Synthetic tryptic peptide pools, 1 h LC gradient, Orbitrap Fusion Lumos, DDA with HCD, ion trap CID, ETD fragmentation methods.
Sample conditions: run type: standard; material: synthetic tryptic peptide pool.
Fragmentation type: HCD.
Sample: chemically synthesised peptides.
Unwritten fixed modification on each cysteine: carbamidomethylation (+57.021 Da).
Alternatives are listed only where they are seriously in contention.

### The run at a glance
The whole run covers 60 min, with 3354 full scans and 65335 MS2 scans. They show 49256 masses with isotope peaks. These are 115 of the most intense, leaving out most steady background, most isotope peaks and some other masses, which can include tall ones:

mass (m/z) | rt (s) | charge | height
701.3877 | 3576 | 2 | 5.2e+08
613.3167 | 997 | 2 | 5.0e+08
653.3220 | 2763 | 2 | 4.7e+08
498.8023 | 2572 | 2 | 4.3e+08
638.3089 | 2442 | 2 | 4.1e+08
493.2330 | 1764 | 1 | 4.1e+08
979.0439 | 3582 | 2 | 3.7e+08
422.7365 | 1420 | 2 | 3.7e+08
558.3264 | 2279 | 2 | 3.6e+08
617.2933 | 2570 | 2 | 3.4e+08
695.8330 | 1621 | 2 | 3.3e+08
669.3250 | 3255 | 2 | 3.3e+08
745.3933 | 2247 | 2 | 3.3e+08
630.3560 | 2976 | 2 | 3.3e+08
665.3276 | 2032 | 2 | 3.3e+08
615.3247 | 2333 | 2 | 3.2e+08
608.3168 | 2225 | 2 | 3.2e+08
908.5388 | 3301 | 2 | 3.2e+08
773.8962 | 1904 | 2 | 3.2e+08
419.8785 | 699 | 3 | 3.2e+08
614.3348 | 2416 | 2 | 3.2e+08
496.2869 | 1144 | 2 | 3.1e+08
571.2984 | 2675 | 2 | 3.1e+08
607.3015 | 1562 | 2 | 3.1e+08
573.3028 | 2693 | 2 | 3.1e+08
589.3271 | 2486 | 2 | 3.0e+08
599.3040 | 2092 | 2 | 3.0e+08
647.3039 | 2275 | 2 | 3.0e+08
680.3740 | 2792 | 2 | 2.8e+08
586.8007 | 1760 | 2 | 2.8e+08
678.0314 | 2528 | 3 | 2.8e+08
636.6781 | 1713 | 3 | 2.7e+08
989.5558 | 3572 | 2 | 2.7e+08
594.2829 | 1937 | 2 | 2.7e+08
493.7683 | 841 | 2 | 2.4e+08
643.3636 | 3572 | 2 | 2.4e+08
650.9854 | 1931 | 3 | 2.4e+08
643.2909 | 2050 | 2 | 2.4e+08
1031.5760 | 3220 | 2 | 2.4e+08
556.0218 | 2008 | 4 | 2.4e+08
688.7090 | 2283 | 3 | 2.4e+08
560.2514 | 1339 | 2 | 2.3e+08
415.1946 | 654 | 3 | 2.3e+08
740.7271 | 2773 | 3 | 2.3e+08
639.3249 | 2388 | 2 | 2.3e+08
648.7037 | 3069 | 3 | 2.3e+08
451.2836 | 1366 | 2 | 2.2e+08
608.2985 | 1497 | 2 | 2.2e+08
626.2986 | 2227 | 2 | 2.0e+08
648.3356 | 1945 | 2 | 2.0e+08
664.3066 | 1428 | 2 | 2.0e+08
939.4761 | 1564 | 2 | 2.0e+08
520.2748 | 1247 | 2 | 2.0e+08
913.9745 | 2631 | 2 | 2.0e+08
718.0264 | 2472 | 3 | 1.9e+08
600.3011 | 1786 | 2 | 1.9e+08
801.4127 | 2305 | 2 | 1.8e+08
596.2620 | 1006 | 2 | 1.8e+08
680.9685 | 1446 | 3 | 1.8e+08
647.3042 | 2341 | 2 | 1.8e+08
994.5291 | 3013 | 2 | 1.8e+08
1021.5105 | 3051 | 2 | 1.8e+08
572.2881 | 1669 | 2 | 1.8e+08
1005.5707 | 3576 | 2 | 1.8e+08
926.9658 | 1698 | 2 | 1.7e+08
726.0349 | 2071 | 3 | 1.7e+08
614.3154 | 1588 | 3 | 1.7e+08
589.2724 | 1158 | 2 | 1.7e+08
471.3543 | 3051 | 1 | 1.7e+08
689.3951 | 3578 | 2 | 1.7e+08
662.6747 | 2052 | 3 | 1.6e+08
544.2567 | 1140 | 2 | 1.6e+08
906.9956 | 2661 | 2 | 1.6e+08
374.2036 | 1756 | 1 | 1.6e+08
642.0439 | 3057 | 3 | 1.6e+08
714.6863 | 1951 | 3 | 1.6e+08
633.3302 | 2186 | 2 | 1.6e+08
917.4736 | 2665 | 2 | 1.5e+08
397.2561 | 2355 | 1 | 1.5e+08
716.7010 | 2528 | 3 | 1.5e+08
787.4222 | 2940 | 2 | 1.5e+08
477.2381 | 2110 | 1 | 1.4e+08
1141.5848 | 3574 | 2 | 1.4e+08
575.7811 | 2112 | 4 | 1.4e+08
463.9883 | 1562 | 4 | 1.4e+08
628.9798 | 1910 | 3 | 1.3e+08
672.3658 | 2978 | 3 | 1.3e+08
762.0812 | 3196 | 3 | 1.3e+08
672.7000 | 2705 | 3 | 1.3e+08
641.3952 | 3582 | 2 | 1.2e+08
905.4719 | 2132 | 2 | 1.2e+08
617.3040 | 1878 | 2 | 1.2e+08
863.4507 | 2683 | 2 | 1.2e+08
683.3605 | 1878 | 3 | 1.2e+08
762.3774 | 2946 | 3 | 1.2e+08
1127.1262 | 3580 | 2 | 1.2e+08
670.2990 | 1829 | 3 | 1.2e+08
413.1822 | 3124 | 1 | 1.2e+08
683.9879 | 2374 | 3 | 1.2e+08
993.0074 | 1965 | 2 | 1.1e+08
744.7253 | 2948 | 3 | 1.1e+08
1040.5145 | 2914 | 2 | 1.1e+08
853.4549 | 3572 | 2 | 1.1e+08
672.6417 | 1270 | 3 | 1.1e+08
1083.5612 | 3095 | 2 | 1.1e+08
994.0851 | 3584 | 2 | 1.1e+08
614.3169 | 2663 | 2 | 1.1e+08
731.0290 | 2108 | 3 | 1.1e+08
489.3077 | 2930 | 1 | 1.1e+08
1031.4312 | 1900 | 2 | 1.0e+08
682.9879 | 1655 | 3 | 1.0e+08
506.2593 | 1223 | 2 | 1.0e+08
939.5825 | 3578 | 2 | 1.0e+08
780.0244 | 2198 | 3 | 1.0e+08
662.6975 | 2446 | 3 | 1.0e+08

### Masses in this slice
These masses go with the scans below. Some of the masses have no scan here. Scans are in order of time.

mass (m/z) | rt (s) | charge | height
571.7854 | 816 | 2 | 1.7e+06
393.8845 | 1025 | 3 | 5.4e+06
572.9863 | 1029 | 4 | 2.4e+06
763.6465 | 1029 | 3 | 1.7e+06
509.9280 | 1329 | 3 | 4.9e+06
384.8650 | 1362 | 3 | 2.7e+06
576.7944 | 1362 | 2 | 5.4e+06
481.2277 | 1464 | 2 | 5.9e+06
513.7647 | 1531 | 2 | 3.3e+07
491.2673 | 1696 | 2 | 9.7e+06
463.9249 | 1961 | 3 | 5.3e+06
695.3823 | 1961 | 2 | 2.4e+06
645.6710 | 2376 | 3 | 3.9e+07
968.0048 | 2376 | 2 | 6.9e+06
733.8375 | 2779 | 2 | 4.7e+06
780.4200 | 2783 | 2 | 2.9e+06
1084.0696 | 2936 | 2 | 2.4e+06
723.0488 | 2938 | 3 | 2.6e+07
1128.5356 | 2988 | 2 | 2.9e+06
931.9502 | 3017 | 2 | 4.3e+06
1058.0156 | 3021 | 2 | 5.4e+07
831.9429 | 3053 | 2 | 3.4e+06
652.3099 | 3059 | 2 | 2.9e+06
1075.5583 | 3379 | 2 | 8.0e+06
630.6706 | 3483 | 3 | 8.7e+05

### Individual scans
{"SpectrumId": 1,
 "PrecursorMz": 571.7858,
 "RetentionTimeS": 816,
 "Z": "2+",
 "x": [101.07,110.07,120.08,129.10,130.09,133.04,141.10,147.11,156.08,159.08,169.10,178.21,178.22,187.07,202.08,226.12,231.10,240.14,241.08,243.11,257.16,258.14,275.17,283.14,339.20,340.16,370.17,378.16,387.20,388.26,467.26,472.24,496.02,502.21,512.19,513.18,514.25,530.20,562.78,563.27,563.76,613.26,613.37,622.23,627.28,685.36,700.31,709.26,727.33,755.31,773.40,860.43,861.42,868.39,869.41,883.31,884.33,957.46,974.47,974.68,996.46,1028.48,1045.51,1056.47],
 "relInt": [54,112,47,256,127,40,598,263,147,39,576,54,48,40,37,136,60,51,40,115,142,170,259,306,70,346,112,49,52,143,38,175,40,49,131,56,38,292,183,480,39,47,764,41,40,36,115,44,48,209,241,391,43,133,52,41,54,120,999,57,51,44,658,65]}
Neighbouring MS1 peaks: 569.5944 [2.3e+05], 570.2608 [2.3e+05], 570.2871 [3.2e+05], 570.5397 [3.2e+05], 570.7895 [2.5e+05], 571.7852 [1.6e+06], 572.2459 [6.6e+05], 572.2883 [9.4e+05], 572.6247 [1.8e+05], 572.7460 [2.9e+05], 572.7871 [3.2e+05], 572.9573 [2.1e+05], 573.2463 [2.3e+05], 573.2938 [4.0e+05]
Rank 1: PANSCPQIQK
Estimated probability: 0.99
Fragment matches: Imm-Q 101.07, y1-H2O 129.10, y1-NH3 130.09, Imm-C(cam) 133.04, a2 141.10, y1 147.11, b2 169.10, internal NS 202.08, internal PQ 226.12, y2-H2O 257.16, y2-NH3 258.14, y2 275.17, b3 283.14, internal PQI 339.20, b4 370.17, y6²⁺ 387.20, y3 388.26, internal PQIQ 467.26, a5 502.21, b5-H2O 512.19, b5-NH3 513.18, y9-H2O²⁺ 514.25, b5 530.20, prec-H2O²⁺ 562.78, prec-NH3²⁺ 563.27, prec-NH3²⁺ 13C 563.76, y5 613.37, a7 727.33, b7 755.31, y6 773.40, y7 860.43, b8 868.39, b8 13C 869.41, y8 974.47, b9 996.46, y9-NH3 1028.48, y9 1045.51

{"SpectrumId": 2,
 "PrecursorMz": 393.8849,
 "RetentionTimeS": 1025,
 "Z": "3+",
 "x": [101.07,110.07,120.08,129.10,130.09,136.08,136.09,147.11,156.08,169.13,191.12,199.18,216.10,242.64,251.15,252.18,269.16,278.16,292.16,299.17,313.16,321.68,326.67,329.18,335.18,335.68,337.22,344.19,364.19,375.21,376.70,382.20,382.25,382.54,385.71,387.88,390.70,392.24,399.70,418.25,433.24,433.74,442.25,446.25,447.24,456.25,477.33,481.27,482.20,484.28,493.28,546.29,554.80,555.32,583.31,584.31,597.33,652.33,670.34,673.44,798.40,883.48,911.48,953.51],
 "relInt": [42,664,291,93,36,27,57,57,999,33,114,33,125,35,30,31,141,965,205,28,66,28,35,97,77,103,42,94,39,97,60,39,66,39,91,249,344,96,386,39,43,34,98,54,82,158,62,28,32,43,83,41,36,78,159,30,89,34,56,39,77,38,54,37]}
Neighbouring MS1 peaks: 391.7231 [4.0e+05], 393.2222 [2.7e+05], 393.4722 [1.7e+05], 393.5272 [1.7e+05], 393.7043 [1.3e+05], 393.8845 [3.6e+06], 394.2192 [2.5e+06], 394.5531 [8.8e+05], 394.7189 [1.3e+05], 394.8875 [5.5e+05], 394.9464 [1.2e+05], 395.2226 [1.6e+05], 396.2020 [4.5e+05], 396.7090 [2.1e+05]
Rank 1: AFRAHSQLIH
Estimated probability: 0.99
Fragment matches: Imm-Q 101.07, Imm-H 110.07, Imm-F 120.08, y1 156.08, a2 191.12, internal SQ 216.10, y2-H2O 251.15, y2 269.16, b5²⁺ 292.16, y5²⁺ 299.17, b6-H2O²⁺ 326.67, internal SQL 329.18, b6²⁺ 335.68, b3 375.21, prec-H2O³⁺ 387.88, b7-H2O²⁺ 390.70, b7²⁺ 399.70, a4 418.25, b4 446.25, b8-H2O²⁺ 447.24, b8²⁺ 456.25, y8²⁺ 481.27, y4-NH3 493.28, y9-NH3²⁺ 546.29, y9²⁺ 554.80, a5 555.32, b5 583.31, b5 13C 584.31, y5 597.33, b6-H2O 652.33, b6 670.34, b7 798.40, a8 883.48, b8 911.48

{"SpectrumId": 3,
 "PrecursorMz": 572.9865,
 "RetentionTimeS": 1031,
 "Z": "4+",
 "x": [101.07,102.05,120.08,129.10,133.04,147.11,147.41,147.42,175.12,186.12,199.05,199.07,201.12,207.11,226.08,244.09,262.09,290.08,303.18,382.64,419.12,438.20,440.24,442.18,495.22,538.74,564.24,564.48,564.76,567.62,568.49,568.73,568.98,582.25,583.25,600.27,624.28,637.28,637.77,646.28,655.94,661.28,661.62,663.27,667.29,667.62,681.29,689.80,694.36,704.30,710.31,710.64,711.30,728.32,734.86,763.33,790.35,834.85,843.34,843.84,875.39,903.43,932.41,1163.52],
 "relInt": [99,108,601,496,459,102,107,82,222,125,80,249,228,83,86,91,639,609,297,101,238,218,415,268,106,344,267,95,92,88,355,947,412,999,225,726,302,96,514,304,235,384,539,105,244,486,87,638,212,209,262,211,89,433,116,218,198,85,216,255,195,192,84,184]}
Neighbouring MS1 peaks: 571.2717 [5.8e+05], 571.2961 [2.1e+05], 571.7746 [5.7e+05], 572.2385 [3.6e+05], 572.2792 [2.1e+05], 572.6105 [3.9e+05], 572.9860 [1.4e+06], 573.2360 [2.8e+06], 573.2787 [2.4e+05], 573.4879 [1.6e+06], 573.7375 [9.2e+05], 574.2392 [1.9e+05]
Rank 1: EECGKCFSQSSNFQCHQR
Estimated probability: 0.99
Fragment matches: Imm-Q 101.07, a1 102.05, Imm-F 120.08, Imm-C(cam) 133.04, y3³⁺ 147.42, y1 175.12, internal GK 186.12, internal EC-CO 262.09, internal EC 290.08, y2 303.18, b6²⁺ 382.64, b3 419.12, y6²⁺ 438.20, y3 440.24, y7²⁺ 495.22, y8²⁺ 538.74, prec-H2O⁴⁺ 568.49, prec-NH3⁴⁺ 568.73, prec-NH3⁴⁺ 13C 568.98, y9²⁺ 582.25, y4-NH3 583.25, y4 600.27, y15³⁺ 624.28, y10-H2O²⁺ 637.28, y10-NH3²⁺ 637.77, y10²⁺ 646.28, y11-NH3²⁺ 681.29, y11²⁺ 689.80, y5-NH3 711.30, y5 728.32, y12²⁺ 763.33, y13-NH3²⁺ 834.85, y13²⁺ 843.34, y13²⁺ 13C 843.84, y6 875.39, y9 1163.52

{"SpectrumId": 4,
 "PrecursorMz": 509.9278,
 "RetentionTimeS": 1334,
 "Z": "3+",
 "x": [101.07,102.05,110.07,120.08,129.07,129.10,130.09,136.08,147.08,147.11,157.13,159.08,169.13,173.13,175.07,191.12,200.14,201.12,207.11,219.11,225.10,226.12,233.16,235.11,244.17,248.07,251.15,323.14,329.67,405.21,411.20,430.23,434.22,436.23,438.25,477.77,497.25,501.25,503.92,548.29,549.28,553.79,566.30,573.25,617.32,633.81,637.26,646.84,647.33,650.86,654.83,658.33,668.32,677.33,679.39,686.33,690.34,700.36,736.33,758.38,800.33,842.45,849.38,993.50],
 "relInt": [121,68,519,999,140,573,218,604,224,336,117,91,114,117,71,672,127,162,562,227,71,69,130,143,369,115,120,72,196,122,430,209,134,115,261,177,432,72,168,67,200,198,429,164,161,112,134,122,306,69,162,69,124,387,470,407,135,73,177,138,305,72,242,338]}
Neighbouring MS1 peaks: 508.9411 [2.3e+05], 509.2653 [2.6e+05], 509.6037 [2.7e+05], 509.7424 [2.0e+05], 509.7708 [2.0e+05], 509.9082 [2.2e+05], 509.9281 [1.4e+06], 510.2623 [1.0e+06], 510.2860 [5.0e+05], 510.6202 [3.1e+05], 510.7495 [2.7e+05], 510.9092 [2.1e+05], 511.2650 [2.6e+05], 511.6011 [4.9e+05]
Rank 1: SFSHNLYLQGHPK
Estimated probability: 0.99
Fragment matches: Imm-Q 101.07, Imm-H 110.07, Imm-F 120.08, y1-H2O 129.10, y1-NH3 130.09, Imm-Y 136.08, y1 147.11, y3²⁺ 191.12, a2 207.11, internal SH 225.10, b2 235.11, y2 244.17, internal QGH 323.14, internal YLQ 405.21, internal LQGH 436.23, y4 438.25, prec-H2O³⁺ 503.92, y5-NH3 549.28, y5 566.30, b5 573.25, y11²⁺ 647.33, a6 658.33, b6-H2O 668.32, y6 679.39, b6 686.33, y7 842.45, b7 849.38

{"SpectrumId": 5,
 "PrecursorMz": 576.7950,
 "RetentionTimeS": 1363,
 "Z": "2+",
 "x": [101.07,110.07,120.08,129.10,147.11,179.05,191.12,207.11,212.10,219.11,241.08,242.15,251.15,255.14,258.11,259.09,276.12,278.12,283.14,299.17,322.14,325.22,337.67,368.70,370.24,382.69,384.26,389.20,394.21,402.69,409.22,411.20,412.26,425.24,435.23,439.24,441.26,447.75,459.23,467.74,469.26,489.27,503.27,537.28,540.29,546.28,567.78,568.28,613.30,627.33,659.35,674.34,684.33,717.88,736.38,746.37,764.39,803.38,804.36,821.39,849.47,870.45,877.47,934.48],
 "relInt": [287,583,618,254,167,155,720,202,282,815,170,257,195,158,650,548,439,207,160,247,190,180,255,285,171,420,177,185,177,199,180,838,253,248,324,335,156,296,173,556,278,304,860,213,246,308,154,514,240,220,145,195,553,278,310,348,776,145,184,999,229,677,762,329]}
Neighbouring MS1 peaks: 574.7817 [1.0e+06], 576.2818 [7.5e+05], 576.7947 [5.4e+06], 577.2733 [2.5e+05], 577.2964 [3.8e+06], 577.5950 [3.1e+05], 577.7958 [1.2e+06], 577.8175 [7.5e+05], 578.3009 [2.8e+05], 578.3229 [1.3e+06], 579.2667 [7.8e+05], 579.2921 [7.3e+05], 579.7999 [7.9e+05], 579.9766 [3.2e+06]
Rank 1: AFIHASHLQE
Estimated probability: 0.99
Fragment matches: Imm-Q 101.07, Imm-H 110.07, Imm-F 120.08, a2 191.12, b2 219.11, internal LQ 242.15, internal IH 251.15, y2-H2O 258.11, y2-NH3 259.09, y2 276.12, b7²⁺ 382.69, y3 389.20, y7-NH3²⁺ 402.69, internal IHAS 409.22, y7²⁺ 411.20, b8²⁺ 439.24, a4 441.26, y8-NH3²⁺ 459.23, y8²⁺ 467.74, b4 469.26, b9²⁺ 503.27, b5 540.29, prec-H2O²⁺ 567.78, prec-NH3²⁺ 568.28, y5 613.30, b6 627.33, y6 684.33, a7 736.38, b7-H2O 746.37, b7 764.39, y7-H2O 803.38, y7-NH3 804.36, y7 821.39, a8 849.47, b8 877.47, y8 934.48

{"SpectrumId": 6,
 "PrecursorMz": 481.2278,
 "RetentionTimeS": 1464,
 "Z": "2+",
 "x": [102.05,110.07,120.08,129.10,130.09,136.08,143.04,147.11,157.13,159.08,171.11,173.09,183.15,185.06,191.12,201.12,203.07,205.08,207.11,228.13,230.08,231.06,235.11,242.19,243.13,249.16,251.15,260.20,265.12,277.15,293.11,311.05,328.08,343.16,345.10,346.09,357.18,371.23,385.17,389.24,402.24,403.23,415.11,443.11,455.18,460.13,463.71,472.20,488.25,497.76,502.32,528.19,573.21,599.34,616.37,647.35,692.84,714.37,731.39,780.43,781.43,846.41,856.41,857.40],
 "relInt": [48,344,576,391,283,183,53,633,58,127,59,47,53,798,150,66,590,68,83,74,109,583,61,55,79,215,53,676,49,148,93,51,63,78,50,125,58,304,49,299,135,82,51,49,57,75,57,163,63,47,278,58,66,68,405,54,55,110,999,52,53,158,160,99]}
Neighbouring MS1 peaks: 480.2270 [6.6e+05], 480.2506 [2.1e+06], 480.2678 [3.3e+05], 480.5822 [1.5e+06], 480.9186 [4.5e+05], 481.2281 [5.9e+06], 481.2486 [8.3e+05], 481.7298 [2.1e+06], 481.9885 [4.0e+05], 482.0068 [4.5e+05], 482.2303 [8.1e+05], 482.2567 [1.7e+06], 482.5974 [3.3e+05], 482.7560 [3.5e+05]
Rank 1: DDDNLELK
Estimated probability: 0.99
Fragment matches: Imm-E 102.05, y1-H2O 129.10, y1-NH3 130.09, y1 147.11, a2 203.07, internal NL 228.13, internal DN 230.08, b2 231.06, y2-H2O 242.19, internal LE 243.13, y2 260.20, b3-H2O 328.08, internal DNL 343.16, internal DDN 345.10, b3 346.09, internal NLE 357.18, y3-H2O 371.23, y3 389.24, b4-NH3 443.11, b4 460.13, internal DNLE 472.20, y4 502.32, b5 573.21, y5-NH3 599.34, y5 616.37, y6-NH3 714.37, y6 731.39, y7 846.41

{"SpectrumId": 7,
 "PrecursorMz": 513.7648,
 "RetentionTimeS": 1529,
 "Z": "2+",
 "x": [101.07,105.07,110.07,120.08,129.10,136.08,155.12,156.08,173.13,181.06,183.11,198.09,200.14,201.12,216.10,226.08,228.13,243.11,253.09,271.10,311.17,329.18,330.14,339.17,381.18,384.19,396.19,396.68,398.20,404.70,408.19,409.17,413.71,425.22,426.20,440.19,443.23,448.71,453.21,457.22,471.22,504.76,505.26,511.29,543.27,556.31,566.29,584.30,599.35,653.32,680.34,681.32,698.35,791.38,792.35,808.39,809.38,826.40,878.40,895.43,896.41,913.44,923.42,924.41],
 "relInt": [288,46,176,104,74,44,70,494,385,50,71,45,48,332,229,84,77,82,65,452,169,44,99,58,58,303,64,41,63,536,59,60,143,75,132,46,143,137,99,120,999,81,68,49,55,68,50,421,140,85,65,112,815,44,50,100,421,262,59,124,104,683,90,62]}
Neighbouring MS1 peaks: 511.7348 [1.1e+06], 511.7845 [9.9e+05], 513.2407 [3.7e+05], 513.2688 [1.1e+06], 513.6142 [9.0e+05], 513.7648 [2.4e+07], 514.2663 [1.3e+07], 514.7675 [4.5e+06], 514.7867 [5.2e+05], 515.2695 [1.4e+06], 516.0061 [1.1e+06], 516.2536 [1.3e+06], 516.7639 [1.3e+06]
Rank 1: LSQNLSLDH
Estimated probability: 0.99
Fragment matches: Imm-Q 101.07, Imm-H 110.07, y1 156.08, a2 173.13, b2-H2O 183.11, internal SQ-H2O 198.09, internal NL-CO 200.14, b2 201.12, internal SQ 216.10, internal NL 228.13, internal QN 243.11, y2-H2O 253.09, y2 271.10, b3-H2O 311.17, b3 329.18, internal SQN 330.14, y3 384.19, y7-H2O²⁺ 404.70, y7²⁺ 413.71, b4-H2O 425.22, b4-NH3 426.20, b4 443.23, y8-NH3²⁺ 448.71, y4-H2O 453.21, y8²⁺ 457.22, y4 471.22, prec-H2O²⁺ 504.76, prec-NH3²⁺ 505.26, b5 556.31, y5-H2O 566.29, y5 584.30, y6-H2O 680.34, y6-NH3 681.32, y6 698.35, y7-H2O 808.39, y7-NH3 809.38, y7 826.40, y8-H2O 895.43, y8-NH3 896.41, y8 913.44

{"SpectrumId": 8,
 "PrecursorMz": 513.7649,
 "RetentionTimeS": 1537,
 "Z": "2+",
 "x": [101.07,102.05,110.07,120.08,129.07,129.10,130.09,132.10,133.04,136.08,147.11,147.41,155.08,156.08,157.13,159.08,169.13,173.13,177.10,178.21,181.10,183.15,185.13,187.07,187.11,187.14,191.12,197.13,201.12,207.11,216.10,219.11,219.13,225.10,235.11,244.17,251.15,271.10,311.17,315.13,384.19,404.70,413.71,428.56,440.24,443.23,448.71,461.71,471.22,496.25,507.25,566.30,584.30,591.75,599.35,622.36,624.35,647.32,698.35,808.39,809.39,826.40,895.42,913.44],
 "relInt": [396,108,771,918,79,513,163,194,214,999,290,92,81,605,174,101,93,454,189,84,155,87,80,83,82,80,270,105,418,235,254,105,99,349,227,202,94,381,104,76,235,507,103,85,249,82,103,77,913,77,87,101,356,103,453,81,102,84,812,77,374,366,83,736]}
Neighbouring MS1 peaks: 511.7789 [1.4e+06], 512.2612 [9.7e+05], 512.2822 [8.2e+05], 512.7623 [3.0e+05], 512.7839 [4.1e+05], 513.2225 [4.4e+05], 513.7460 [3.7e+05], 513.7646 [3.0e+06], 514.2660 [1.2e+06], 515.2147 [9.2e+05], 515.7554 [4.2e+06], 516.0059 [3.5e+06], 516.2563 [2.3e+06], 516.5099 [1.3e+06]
The same precursor as scan 7 and at about the same time. The peaks in common include scan 7's y2, y3, y4, y5, y6, y7, y7²⁺ and y8.
Rank 1: LSQNLSLDH
Estimated probability: 0.99
Fragment matches: Imm-Q 101.07, Imm-H 110.07, y1 156.08, a2 173.13, b2 201.12, internal SQ 216.10, y2 271.10, b3-H2O 311.17, y3 384.19, y7-H2O²⁺ 404.70, y7²⁺ 413.71, b4 443.23, y8-NH3²⁺ 448.71, y4 471.22, y5 584.30, y6 698.35, y7-H2O 808.39, y7-NH3 809.39, y7 826.40, y8-H2O 895.42, y8 913.44

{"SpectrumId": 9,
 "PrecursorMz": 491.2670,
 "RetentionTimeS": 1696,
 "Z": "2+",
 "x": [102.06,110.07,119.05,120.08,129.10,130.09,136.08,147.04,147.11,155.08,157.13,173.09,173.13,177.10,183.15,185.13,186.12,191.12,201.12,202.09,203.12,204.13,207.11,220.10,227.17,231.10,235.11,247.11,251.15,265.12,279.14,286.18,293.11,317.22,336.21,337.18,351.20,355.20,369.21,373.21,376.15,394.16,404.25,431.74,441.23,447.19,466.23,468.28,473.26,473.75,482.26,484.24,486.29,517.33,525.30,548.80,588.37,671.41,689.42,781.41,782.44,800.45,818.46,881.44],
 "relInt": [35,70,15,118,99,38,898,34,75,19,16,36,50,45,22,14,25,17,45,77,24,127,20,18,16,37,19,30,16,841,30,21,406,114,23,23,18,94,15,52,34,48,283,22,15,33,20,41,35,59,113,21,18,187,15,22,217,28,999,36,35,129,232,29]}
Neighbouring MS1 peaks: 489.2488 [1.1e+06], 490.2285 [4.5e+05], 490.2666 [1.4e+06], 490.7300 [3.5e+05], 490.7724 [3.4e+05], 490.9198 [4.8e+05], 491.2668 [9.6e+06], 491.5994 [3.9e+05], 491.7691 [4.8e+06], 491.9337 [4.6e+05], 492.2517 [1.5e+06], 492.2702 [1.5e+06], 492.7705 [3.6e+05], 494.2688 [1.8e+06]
Rank 1: YETAISLGK
Estimated probability: 0.99
Fragment matches: Imm-E 102.06, y1-H2O 129.10, y1-NH3 130.09, Imm-Y 136.08, y1 147.11, internal TA-H2O 155.08, internal AI-CO 157.13, internal TA 173.09, internal IS-CO 173.13, internal AI 185.13, y2-H2O 186.12, internal IS 201.12, y2 204.13, internal ET 231.10, a2 265.12, y6-NH3²⁺ 286.18, b2 293.11, y3 317.22, y7-H2O²⁺ 336.21, internal TAIS 373.21, b3-H2O 376.15, b3 394.16, y4 404.25, b4-H2O 447.19, prec-H2O²⁺ 482.26, y5 517.33, y6 588.37, y7-H2O 671.41, y7 689.42, y8-H2O 800.45, y8 818.46

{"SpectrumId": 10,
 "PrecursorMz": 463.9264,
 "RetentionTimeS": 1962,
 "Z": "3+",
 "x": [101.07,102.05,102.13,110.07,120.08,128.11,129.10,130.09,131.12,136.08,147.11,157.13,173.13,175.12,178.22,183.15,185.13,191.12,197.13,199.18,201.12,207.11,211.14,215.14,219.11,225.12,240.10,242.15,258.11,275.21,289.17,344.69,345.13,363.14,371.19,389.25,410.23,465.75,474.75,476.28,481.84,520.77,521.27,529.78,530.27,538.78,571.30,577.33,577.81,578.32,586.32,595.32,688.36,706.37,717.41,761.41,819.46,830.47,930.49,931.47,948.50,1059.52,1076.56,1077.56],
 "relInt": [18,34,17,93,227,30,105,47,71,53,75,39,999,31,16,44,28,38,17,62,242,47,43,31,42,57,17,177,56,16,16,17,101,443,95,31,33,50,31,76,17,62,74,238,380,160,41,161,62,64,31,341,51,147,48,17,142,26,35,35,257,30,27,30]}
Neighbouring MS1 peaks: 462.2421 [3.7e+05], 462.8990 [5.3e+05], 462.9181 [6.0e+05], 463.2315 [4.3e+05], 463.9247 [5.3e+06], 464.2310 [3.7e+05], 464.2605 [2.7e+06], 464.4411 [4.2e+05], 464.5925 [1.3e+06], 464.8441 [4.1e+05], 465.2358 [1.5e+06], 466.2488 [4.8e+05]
Rank 1: SLIQELETSNKK
Estimated probability: 0.99
Fragment matches: Imm-Q 101.07, Imm-E 102.05, y1-H2O 129.10, y1-NH3 130.09, y1 147.11, a2 173.13, b2 201.12, internal QE-H2O 240.10, internal IQ 242.15, internal QE 258.11, y2 275.21, y5²⁺ 289.17, y6-H2O²⁺ 344.69, internal IQE 371.19, y3 389.25, y7²⁺ 410.23, y8-H2O²⁺ 465.75, y8²⁺ 474.75, y4 476.28, y9-H2O²⁺ 529.78, y9-NH3²⁺ 530.27, y9²⁺ 538.78, y5 577.33, y10-H2O²⁺ 586.32, y10²⁺ 595.32, y6-H2O 688.36, y6 706.37, y7 819.46, y8-H2O 930.49, y8-NH3 931.47, y8 948.50, y9-NH3 1059.52, y9 1076.56, y9 13C 1077.56

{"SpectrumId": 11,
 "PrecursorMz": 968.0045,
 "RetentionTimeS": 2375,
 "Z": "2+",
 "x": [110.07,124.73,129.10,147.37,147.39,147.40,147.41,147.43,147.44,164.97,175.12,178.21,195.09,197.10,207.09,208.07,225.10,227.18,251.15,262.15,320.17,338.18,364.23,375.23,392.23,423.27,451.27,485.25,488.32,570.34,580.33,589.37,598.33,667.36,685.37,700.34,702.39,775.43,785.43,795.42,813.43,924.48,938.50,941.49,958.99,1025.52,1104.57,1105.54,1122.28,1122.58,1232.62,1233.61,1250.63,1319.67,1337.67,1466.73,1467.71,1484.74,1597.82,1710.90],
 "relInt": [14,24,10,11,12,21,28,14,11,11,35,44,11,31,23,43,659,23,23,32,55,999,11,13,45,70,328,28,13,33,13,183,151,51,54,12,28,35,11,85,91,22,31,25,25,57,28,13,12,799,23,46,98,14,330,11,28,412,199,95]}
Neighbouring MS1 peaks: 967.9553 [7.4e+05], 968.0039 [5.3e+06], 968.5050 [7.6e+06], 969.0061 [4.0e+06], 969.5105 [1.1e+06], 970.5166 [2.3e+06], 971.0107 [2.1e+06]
Rank 1: SHLIFSQPSYADTLISR
Estimated probability: 0.99
Fragment matches: Imm-H 110.07, y1 175.12, a2 197.10, b2-H2O 207.09, b2 225.10, internal LI 227.18, internal HL 251.15, y2 262.15, b3-H2O 320.17, b3 338.18, internal HLI 364.23, y3 375.23, a4 423.27, b4 451.27, y4 488.32, a5 570.34, y5 589.37, b5 598.33, b6-H2O 667.36, b6 685.37, y7 775.43, a7 785.43, b7-H2O 795.42, b7 813.43, y16²⁺ 924.48, y8 938.50, prec-H2O²⁺ 958.99, y9 1025.52, y10-H2O 1104.57, y10-NH3 1105.54, y10 1122.58, y11-H2O 1232.62, y11-NH3 1233.61, y11 1250.63, y12-H2O 1319.67, y12 1337.67, y13-H2O 1466.73, y13-NH3 1467.71, y13 1484.74, y14 1597.82, y15 1710.90

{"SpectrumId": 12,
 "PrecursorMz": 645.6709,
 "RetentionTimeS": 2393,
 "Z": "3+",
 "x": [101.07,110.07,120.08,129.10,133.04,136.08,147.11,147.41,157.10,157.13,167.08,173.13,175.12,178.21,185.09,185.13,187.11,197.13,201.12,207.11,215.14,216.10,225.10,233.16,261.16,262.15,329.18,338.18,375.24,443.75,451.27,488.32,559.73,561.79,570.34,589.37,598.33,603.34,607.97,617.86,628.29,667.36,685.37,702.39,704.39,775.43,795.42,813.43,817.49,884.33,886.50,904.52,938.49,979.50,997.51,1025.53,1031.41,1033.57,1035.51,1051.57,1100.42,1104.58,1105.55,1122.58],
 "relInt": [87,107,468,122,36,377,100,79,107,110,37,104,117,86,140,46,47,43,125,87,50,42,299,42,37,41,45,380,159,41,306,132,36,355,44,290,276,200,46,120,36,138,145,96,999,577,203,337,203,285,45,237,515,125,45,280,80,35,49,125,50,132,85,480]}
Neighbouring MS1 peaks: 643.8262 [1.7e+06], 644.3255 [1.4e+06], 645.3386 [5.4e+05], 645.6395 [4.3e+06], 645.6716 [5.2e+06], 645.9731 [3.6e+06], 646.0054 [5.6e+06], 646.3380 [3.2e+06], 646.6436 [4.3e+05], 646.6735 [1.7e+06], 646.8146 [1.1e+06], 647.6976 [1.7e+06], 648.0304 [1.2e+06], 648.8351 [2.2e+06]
Same neutral mass as scan 11, in a different charge state and at about the same time. Shared peaks include that scan's y2, y3, y4, y5, y7, y8, y9 and y10.
Rank 1: SHLIFSQPSYADTLISR
Estimated probability: 0.99
Fragment matches: Imm-Q 101.07, Imm-H 110.07, Imm-F 120.08, Imm-Y 136.08, internal PS-CO 157.10, internal PS-H2O 167.08, internal IS-CO 173.13, y1 175.12, internal PS 185.09, internal TL-H2O 197.13, internal IS 201.12, internal TL 215.14, internal SQ 216.10, b2 225.10, internal IF-CO 233.16, internal IF 261.16, y2 262.15, b3 338.18, y3 375.24, b4 451.27, y4 488.32, y10²⁺ 561.79, a5 570.34, y5 589.37, b5 598.33, b6-H2O 667.36, b6 685.37, y6 704.39, y7 775.43, b7-H2O 795.42, b7 813.43, y8 938.49, b9-H2O 979.50, b9 997.51, y9 1025.53, y10-H2O 1104.58, y10-NH3 1105.55, y10 1122.58

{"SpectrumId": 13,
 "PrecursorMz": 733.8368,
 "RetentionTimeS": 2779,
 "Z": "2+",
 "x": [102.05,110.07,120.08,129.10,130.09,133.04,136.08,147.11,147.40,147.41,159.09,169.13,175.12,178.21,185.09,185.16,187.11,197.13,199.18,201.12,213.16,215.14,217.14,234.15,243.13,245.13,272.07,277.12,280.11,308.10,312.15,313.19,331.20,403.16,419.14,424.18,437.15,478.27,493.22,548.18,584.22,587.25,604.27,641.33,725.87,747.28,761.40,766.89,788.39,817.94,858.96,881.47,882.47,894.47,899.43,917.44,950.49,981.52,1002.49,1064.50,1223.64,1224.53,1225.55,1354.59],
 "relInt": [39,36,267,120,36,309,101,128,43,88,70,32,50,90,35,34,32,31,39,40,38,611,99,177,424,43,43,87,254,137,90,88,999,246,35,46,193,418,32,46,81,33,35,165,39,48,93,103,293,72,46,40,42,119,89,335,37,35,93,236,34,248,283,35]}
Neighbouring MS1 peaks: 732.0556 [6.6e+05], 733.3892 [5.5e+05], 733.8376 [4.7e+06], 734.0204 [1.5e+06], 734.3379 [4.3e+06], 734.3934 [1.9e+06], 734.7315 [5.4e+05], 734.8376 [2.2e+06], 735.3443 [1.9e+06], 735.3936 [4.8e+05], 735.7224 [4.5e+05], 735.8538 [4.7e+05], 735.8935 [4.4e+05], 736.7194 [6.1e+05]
Rank 1: LECFEFYFPSK
Estimated probability: 0.99
Fragment matches: Imm-E 102.05, Imm-F 120.08, y1-H2O 129.10, y1-NH3 130.09, Imm-C(cam) 133.04, Imm-Y 136.08, y1 147.11, internal PS 185.09, a2 215.14, internal FP-CO 217.14, y2 234.15, b2 243.13, internal FP 245.13, internal FE 277.12, internal CF-CO 280.11, internal CF 308.10, y3-H2O 313.19, y3 331.20, b3 403.16, internal ECF-H2O 419.14, internal FEF 424.18, internal ECF 437.15, y4 478.27, internal CFEF 584.22, internal FEFY 587.25, y9-NH3²⁺ 604.27, y5 641.33, y6 788.39, y7-H2O 899.43, y7 917.44, y8 1064.50, y9 1224.53, y9 13C 1225.55

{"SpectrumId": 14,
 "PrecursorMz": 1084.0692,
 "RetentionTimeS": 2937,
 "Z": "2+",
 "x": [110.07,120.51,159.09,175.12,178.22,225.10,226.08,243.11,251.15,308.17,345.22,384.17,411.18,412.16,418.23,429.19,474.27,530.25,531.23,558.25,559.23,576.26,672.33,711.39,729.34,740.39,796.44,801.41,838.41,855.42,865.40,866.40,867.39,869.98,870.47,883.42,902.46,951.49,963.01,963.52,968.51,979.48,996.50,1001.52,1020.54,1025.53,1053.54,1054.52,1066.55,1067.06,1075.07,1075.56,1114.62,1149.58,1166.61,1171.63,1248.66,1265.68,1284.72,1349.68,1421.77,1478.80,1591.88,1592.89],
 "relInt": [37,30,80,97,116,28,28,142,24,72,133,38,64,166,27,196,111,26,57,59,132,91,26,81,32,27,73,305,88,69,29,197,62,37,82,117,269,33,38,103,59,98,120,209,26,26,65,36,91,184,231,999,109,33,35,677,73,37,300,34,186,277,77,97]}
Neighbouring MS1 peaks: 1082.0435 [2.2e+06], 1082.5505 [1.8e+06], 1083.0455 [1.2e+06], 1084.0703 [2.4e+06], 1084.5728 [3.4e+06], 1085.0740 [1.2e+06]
Rank 1: QNWFLGHLGLVTPTEEGLR
Estimated probability: 0.99
Fragment matches: Imm-H 110.07, Imm-W 159.09, y1 175.12, b2-H2O 225.10, b2-NH3 226.08, b2 243.11, internal HL 251.15, internal LGH 308.17, y3 345.22, b3-H2O 411.18, b3-NH3 412.16, b3 429.19, y4 474.27, b4-H2O 558.25, b4-NH3 559.23, b4 576.26, y13²⁺ 711.39, b6-NH3 729.34, y15²⁺ 796.44, y7 801.41, a7 855.42, b7-H2O 865.40, b7-NH3 866.40, b7-NH3 13C 867.39, y16²⁺ 869.98, b7 883.42, y8 902.46, y17²⁺ 963.01, a8 968.51, b8-NH3 979.48, b8 996.50, y9 1001.52, prec-H2O²⁺ 1075.07, prec-NH3²⁺ 1075.56, y10 1114.62, b10-NH3 1149.58, b10 1166.61, y11 1171.63, b11-NH3 1248.66, b11 1265.68, y12 1284.72, b12-NH3 1349.68, y13 1421.77, y14 1478.80, y15 1591.88, y15 13C 1592.89

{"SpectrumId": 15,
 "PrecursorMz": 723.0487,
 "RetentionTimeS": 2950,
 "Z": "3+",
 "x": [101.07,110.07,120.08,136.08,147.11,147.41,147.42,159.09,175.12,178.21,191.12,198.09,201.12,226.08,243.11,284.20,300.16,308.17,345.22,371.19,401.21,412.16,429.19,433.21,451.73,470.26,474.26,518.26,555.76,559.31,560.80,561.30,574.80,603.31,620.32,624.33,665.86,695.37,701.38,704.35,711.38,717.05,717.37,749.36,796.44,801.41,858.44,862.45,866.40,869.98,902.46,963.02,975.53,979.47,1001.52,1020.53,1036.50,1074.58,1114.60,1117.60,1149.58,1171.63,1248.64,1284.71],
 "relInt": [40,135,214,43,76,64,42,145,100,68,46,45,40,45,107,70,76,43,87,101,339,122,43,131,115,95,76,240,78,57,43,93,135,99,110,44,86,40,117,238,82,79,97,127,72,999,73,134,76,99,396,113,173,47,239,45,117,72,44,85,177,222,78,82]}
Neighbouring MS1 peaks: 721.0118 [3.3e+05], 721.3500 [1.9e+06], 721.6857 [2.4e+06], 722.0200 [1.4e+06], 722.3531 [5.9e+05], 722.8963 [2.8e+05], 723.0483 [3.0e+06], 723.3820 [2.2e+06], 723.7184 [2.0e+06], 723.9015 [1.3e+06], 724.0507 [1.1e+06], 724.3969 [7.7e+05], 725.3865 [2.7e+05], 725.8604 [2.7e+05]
The same neutral mass as scan 14, at another charge and at about the same time. Recurring here: that scan's y9, y10, y11, y12, y13²⁺, y15²⁺, y16²⁺ and y17²⁺.
Rank 1: QNWFLGHLGLVTPTEEGLR
Estimated probability: 0.99
Fragment matches: a1 101.07, Imm-H 110.07, Imm-F 120.08, Imm-W 159.09, y1 175.12, internal VT 201.12, b2-NH3 226.08, b2 243.11, internal LGL 284.20, internal TPT 300.16, internal LGH 308.17, y3 345.22, y7²⁺ 401.21, b3-NH3 412.16, b3 429.19, b7-H2O²⁺ 433.21, y8²⁺ 451.73, y4 474.26, b9-H2O²⁺ 518.26, b10-H2O²⁺ 574.80, y5 603.31, b11-H2O²⁺ 624.33, y6 704.35, y13²⁺ 711.38, prec-H2O³⁺ 717.05, prec-NH3³⁺ 717.37, y15²⁺ 796.44, y7 801.41, b7-NH3 866.40, y16²⁺ 869.98, y8 902.46, y17²⁺ 963.02, b8-NH3 979.47, y9 1001.52, b9-NH3 1036.50, y10 1114.60, b10-NH3 1149.58, y11 1171.63, b11-NH3 1248.64, y12 1284.71

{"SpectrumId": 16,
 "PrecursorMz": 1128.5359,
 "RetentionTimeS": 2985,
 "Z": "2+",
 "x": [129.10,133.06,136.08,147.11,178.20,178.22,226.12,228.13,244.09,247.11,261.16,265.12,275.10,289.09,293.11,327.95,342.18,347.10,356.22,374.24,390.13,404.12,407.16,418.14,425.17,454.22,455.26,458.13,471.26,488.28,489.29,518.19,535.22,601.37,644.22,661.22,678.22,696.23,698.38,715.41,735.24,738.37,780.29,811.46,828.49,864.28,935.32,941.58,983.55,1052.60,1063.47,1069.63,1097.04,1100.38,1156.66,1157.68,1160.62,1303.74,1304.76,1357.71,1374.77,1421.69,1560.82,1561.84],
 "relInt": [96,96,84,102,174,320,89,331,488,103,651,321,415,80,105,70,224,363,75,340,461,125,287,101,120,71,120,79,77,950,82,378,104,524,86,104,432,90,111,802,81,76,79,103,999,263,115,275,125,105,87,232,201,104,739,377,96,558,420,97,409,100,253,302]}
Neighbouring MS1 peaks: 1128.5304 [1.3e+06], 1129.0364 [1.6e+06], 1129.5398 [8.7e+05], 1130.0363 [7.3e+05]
Rank 1: EYDQCGEAFSQILNLNLNK
Estimated probability: 0.99
Fragment matches: y1-H2O 129.10, Imm-Y 136.08, y1 147.11, internal LN 228.13, internal DQ 244.09, y2 261.16, a2 265.12, b2-H2O 275.10, internal QC 289.09, b2 293.11, internal NLN 342.18, internal CGE 347.10, y3 374.24, b3-H2O 390.13, internal DQC 404.12, internal YDQ 407.16, internal CGEA 418.14, internal LNLN 455.26, y4-NH3 471.26, y4 488.28, y4 13C 489.29, b4-H2O 518.19, y5 601.37, b5-H2O 678.22, b5 696.23, y6-NH3 698.38, y6 715.41, b6-H2O 735.24, y7-NH3 811.46, y7 828.49, b7-H2O 864.28, b8-H2O 935.32, y8 941.58, y9-NH3 1052.60, y9 1069.63, b9 1100.38, y10 1156.66, y10 13C 1157.68, y11 1303.74, y11 13C 1304.76, y12 1374.77, y14 1560.82, y14 13C 1561.84

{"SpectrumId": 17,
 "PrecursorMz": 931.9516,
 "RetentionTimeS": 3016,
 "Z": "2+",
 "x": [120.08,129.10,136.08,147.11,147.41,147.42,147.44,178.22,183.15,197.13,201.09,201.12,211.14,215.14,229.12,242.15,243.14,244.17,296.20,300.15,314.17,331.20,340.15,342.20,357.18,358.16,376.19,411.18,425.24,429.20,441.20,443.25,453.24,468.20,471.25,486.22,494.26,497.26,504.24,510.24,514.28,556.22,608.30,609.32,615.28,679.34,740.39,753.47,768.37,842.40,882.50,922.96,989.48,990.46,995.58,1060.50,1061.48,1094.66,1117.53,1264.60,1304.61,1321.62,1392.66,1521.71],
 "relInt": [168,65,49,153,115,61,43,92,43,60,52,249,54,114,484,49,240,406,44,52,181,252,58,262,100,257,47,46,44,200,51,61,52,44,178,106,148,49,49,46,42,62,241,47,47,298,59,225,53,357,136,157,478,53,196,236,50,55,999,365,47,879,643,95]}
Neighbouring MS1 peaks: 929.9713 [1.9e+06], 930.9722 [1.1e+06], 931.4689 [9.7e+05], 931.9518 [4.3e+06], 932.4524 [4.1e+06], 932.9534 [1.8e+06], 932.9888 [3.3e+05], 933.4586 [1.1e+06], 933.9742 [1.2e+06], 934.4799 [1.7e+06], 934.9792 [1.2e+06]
Rank 1: LDLEAGFGAFYANYSPK
Estimated probability: 0.99
Fragment matches: Imm-F 120.08, y1-H2O 129.10, Imm-Y 136.08, y1 147.11, internal EA 201.09, a2 201.12, internal LE-CO 215.14, b2 229.12, internal LE 243.14, y2 244.17, y3-NH3 314.17, y3 331.20, internal DLE-H2O 340.15, b3 342.20, internal DLE 358.16, internal DLEA 429.20, a4 443.25, b4-H2O 453.24, b4 471.25, y4 494.26, y5 608.30, y6 679.34, y7 842.40, prec-H2O²⁺ 922.96, y8 989.48, y8 13C 990.46, y9 1060.50, y10 1117.53, y11 1264.60, y12-NH3 1304.61, y12 1321.62, y13 1392.66, y14 1521.71

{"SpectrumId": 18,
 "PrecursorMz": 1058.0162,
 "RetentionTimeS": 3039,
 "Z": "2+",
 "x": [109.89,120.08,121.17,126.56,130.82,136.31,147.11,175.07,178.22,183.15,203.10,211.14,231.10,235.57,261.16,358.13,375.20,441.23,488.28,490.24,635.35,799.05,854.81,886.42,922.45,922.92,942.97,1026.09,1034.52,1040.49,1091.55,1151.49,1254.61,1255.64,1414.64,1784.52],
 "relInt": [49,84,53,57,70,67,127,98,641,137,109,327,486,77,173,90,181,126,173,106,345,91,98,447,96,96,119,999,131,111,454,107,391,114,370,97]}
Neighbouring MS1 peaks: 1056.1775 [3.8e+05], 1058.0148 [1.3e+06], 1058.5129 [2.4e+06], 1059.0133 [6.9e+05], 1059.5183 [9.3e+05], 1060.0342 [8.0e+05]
Rank 1: TELPLFCYGGQDVFLNNK
Estimated probability: 0.99
Fragment matches: Imm-F 120.08, y1 147.11, internal LP-CO 183.15, a2 203.10, internal LP 211.14, b2 231.10, y2 261.16, y3 375.20, b4 441.23, y4 488.28, y5 635.35, y15²⁺ 886.42, y16²⁺ 942.97, y9 1034.52, y10 1091.55, y11 1254.61, y12 1414.64

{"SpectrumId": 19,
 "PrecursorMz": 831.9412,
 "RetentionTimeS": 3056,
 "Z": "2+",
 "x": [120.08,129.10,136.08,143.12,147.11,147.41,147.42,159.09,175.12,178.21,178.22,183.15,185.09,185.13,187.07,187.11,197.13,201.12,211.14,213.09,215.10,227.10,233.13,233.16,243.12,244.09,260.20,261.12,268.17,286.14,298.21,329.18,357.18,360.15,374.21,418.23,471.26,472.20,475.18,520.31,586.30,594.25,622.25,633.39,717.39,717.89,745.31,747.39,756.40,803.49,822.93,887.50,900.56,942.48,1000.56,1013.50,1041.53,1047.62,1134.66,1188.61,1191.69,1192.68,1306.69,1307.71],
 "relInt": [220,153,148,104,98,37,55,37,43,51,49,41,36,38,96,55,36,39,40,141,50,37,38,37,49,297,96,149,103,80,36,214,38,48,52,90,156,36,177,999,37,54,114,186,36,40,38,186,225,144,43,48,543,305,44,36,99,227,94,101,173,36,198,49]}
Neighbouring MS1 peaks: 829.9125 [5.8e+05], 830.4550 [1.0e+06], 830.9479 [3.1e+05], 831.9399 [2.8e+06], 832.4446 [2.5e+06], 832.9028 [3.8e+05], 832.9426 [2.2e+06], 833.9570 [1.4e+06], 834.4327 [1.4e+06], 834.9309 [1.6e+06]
Rank 1: unidentified

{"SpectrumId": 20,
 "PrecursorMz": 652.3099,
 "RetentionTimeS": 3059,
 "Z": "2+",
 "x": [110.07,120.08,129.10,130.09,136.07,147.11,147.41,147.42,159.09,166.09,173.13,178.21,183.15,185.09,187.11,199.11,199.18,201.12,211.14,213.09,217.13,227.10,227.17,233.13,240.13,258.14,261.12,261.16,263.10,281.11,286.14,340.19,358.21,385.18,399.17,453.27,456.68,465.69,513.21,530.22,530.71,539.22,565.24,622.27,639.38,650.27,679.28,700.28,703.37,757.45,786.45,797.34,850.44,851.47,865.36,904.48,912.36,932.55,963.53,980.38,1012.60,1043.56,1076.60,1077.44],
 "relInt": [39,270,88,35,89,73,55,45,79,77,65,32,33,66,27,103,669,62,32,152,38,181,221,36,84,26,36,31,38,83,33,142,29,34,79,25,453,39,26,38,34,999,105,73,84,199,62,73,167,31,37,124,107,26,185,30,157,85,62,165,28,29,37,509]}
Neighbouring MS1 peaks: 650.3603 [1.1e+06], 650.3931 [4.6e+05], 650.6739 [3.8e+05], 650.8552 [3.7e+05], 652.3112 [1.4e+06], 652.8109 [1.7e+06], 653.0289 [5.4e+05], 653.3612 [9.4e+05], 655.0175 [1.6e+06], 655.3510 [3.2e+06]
Rank 1: LLPDWNHFDF
Estimated probability: 0.99
Fragment matches: Imm-H 110.07, Imm-F 120.08, Imm-W 159.09, y1 166.09, internal LP-CO 183.15, internal PD-CO 185.09, a2 199.18, internal LP 211.14, internal PD 213.09, b2 227.17, y2-H2O 263.10, y2 281.11, internal PDW 399.17, internal PDWN 513.21, y8-H2O²⁺ 530.22, y8-NH3²⁺ 530.71, y8²⁺ 539.22, y4 565.24, internal PDWNH 650.27, y5 679.28, internal PDWNHF 797.34, y6 865.36, y7 980.38, y8 1077.44

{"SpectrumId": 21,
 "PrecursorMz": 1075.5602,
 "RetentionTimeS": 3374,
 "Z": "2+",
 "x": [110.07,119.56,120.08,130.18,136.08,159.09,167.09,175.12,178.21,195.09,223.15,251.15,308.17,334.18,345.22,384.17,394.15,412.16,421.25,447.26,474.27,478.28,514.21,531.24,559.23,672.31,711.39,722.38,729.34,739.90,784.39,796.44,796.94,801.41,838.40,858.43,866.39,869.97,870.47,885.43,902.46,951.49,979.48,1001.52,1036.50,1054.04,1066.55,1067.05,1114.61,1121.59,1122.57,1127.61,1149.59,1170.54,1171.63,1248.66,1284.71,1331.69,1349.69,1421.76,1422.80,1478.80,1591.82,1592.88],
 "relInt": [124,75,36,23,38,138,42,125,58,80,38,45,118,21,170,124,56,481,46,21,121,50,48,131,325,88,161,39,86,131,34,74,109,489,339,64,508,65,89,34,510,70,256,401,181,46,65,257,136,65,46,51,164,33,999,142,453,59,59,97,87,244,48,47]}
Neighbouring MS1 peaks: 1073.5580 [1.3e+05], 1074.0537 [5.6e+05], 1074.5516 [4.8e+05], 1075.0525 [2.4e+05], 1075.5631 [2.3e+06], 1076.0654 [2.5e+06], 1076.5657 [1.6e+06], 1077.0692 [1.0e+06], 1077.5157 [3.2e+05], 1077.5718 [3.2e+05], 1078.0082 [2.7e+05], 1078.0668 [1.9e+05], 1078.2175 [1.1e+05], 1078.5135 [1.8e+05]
Relative to scan 14, this peptide measures about 17.02 Da lighter. The peaks in common include scan 14's y10, y11, y12, y13, y13²⁺, y14, y15²⁺ and y16²⁺. Shifted by that mass: that scan's b3 to 412.16, b4 to 559.23, b7 to 866.39, b8 to 979.48, b10 to 1149.59.
Rank 1: [Gln->pyro-Glu]-QNWFLGHLGLVTPTEEGLR
Estimated probability: 0.99
Fragment matches: Imm-H 110.07, Imm-F 120.08, Imm-W 159.09, internal GH-CO 167.09, y1 175.12, internal GH 195.09, internal HL-CO 223.15, internal HL 251.15, internal LGH 308.17, y3 345.22, a3 384.17, b3-H2O 394.15, b3 412.16, internal LGHL 421.25, y4 474.27, internal PTEEG 514.21, a4 531.24, b4 559.23, b5 672.31, y13²⁺ 711.39, b6 729.34, y14²⁺ 739.90, y7-NH3 784.39, y15²⁺ 796.44, y15²⁺ 13C 796.94, y7 801.41, a7 838.40, b7 866.39, y16²⁺ 869.97, y16²⁺ 13C 870.47, y8-NH3 885.43, y8 902.46, a8 951.49, b8 979.48, y9 1001.52, b9 1036.50, prec-H2O²⁺ 1066.55, y10 1114.61, a10 1121.59, b10 1149.59, y11 1171.63, b11 1248.66, y12 1284.71, b12-H2O 1331.69, b12 1349.69, y13 1421.76, y14 1478.80

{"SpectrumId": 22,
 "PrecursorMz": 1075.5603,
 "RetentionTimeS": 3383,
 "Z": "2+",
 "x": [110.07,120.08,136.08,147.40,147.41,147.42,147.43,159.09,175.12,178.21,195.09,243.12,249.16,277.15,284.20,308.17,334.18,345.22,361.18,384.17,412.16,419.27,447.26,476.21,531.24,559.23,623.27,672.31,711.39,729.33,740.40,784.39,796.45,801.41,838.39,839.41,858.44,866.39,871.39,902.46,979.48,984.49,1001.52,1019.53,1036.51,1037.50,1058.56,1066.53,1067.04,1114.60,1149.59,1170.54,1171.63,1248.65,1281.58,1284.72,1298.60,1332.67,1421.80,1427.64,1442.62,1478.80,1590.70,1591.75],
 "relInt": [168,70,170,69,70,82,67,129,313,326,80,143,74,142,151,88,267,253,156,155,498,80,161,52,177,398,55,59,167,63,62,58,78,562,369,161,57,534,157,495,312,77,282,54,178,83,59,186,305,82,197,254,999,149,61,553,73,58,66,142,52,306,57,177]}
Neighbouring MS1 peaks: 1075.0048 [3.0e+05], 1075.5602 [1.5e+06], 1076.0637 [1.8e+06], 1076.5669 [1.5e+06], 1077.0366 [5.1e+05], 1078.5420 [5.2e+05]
The same precursor as scan 21 and at about the same time. Shared peaks include scan 21's y8, y9, y10, y11, y12, y13²⁺, y14 and y15²⁺.
Rank 1: [Gln->pyro-Glu]-QNWFLGHLGLVTPTEEGLR
Estimated probability: 0.99
Fragment matches: Imm-H 110.07, Imm-F 120.08, Imm-W 159.09, y1 175.12, internal GH 195.09, internal LGL 284.20, internal LGH 308.17, y3 345.22, a3 384.17, b3 412.16, a4 531.24, b4 559.23, b5 672.31, y13²⁺ 711.39, b6 729.33, y7-NH3 784.39, y15²⁺ 796.45, y7 801.41, a7 838.39, a7 13C 839.41, b7 866.39, y8 902.46, b8 979.48, y9-NH3 984.49, y9 1001.52, b9 1036.51, b9 13C 1037.50, prec-H2O²⁺ 1066.53, prec-NH3²⁺ 1067.04, y10 1114.60, b10 1149.59, y11 1171.63, b11 1248.65, y12 1284.72, b12-NH3 1332.67, y13 1421.80, y14 1478.80

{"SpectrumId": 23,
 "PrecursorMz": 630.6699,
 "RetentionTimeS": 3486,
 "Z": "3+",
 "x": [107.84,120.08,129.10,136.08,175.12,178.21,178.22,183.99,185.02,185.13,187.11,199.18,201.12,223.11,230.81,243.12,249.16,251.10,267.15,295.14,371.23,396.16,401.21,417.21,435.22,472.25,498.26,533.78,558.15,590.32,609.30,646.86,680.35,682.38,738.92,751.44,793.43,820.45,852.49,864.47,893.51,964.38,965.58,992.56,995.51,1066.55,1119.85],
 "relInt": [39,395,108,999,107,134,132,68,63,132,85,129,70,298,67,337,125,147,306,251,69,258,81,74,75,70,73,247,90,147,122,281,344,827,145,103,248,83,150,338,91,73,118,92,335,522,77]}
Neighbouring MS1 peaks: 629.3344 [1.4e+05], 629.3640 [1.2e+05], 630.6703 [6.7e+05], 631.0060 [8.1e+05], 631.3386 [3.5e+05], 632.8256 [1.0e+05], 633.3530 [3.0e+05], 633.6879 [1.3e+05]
Rank 1: YSYIALIAMAIAHAPER
Estimated probability: 0.99
Fragment matches: Imm-Y 136.08, y1 175.12, internal IA 185.13, a2 223.11, b2 251.10, b3-H2O 396.16, y3 401.21, internal SYIA 435.22, y4 472.25, y9²⁺ 498.26, y10²⁺ 533.78, y11²⁺ 590.32, y5 609.30, y12²⁺ 646.86, y6 680.35, y13²⁺ 682.38, y14²⁺ 738.92, y7 793.43, y15²⁺ 820.45, y8 864.47, y9 995.51, y10 1066.55

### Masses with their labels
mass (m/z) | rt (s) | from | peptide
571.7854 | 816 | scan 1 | PANSCPQIQK
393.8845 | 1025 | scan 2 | AFRAHSQLIH
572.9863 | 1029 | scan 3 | EECGKCFSQSSNFQCHQR
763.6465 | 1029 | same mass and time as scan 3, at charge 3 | EECGKCFSQSSNFQCHQR
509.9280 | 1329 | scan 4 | SFSHNLYLQGHPK
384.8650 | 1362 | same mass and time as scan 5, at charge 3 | AFIHASHLQE
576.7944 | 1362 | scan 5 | AFIHASHLQE
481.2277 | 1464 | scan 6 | DDDNLELK
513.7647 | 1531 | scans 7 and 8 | LSQNLSLDH
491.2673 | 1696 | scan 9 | YETAISLGK
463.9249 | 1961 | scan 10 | SLIQELETSNKK
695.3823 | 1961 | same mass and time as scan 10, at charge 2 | SLIQELETSNKK
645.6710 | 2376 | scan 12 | SHLIFSQPSYADTLISR
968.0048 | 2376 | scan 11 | SHLIFSQPSYADTLISR
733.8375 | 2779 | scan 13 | LECFEFYFPSK
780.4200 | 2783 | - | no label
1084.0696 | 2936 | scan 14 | QNWFLGHLGLVTPTEEGLR
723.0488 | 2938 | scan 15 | QNWFLGHLGLVTPTEEGLR
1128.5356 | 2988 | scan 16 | EYDQCGEAFSQILNLNLNK
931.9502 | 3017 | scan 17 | LDLEAGFGAFYANYSPK
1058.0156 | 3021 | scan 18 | TELPLFCYGGQDVFLNNK
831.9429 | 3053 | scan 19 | no label
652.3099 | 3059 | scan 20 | LLPDWNHFDF
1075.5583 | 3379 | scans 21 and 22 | [Gln->pyro-Glu]-QNWFLGHLGLVTPTEEGLR
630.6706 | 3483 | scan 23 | YSYIALIAMAIAHAPER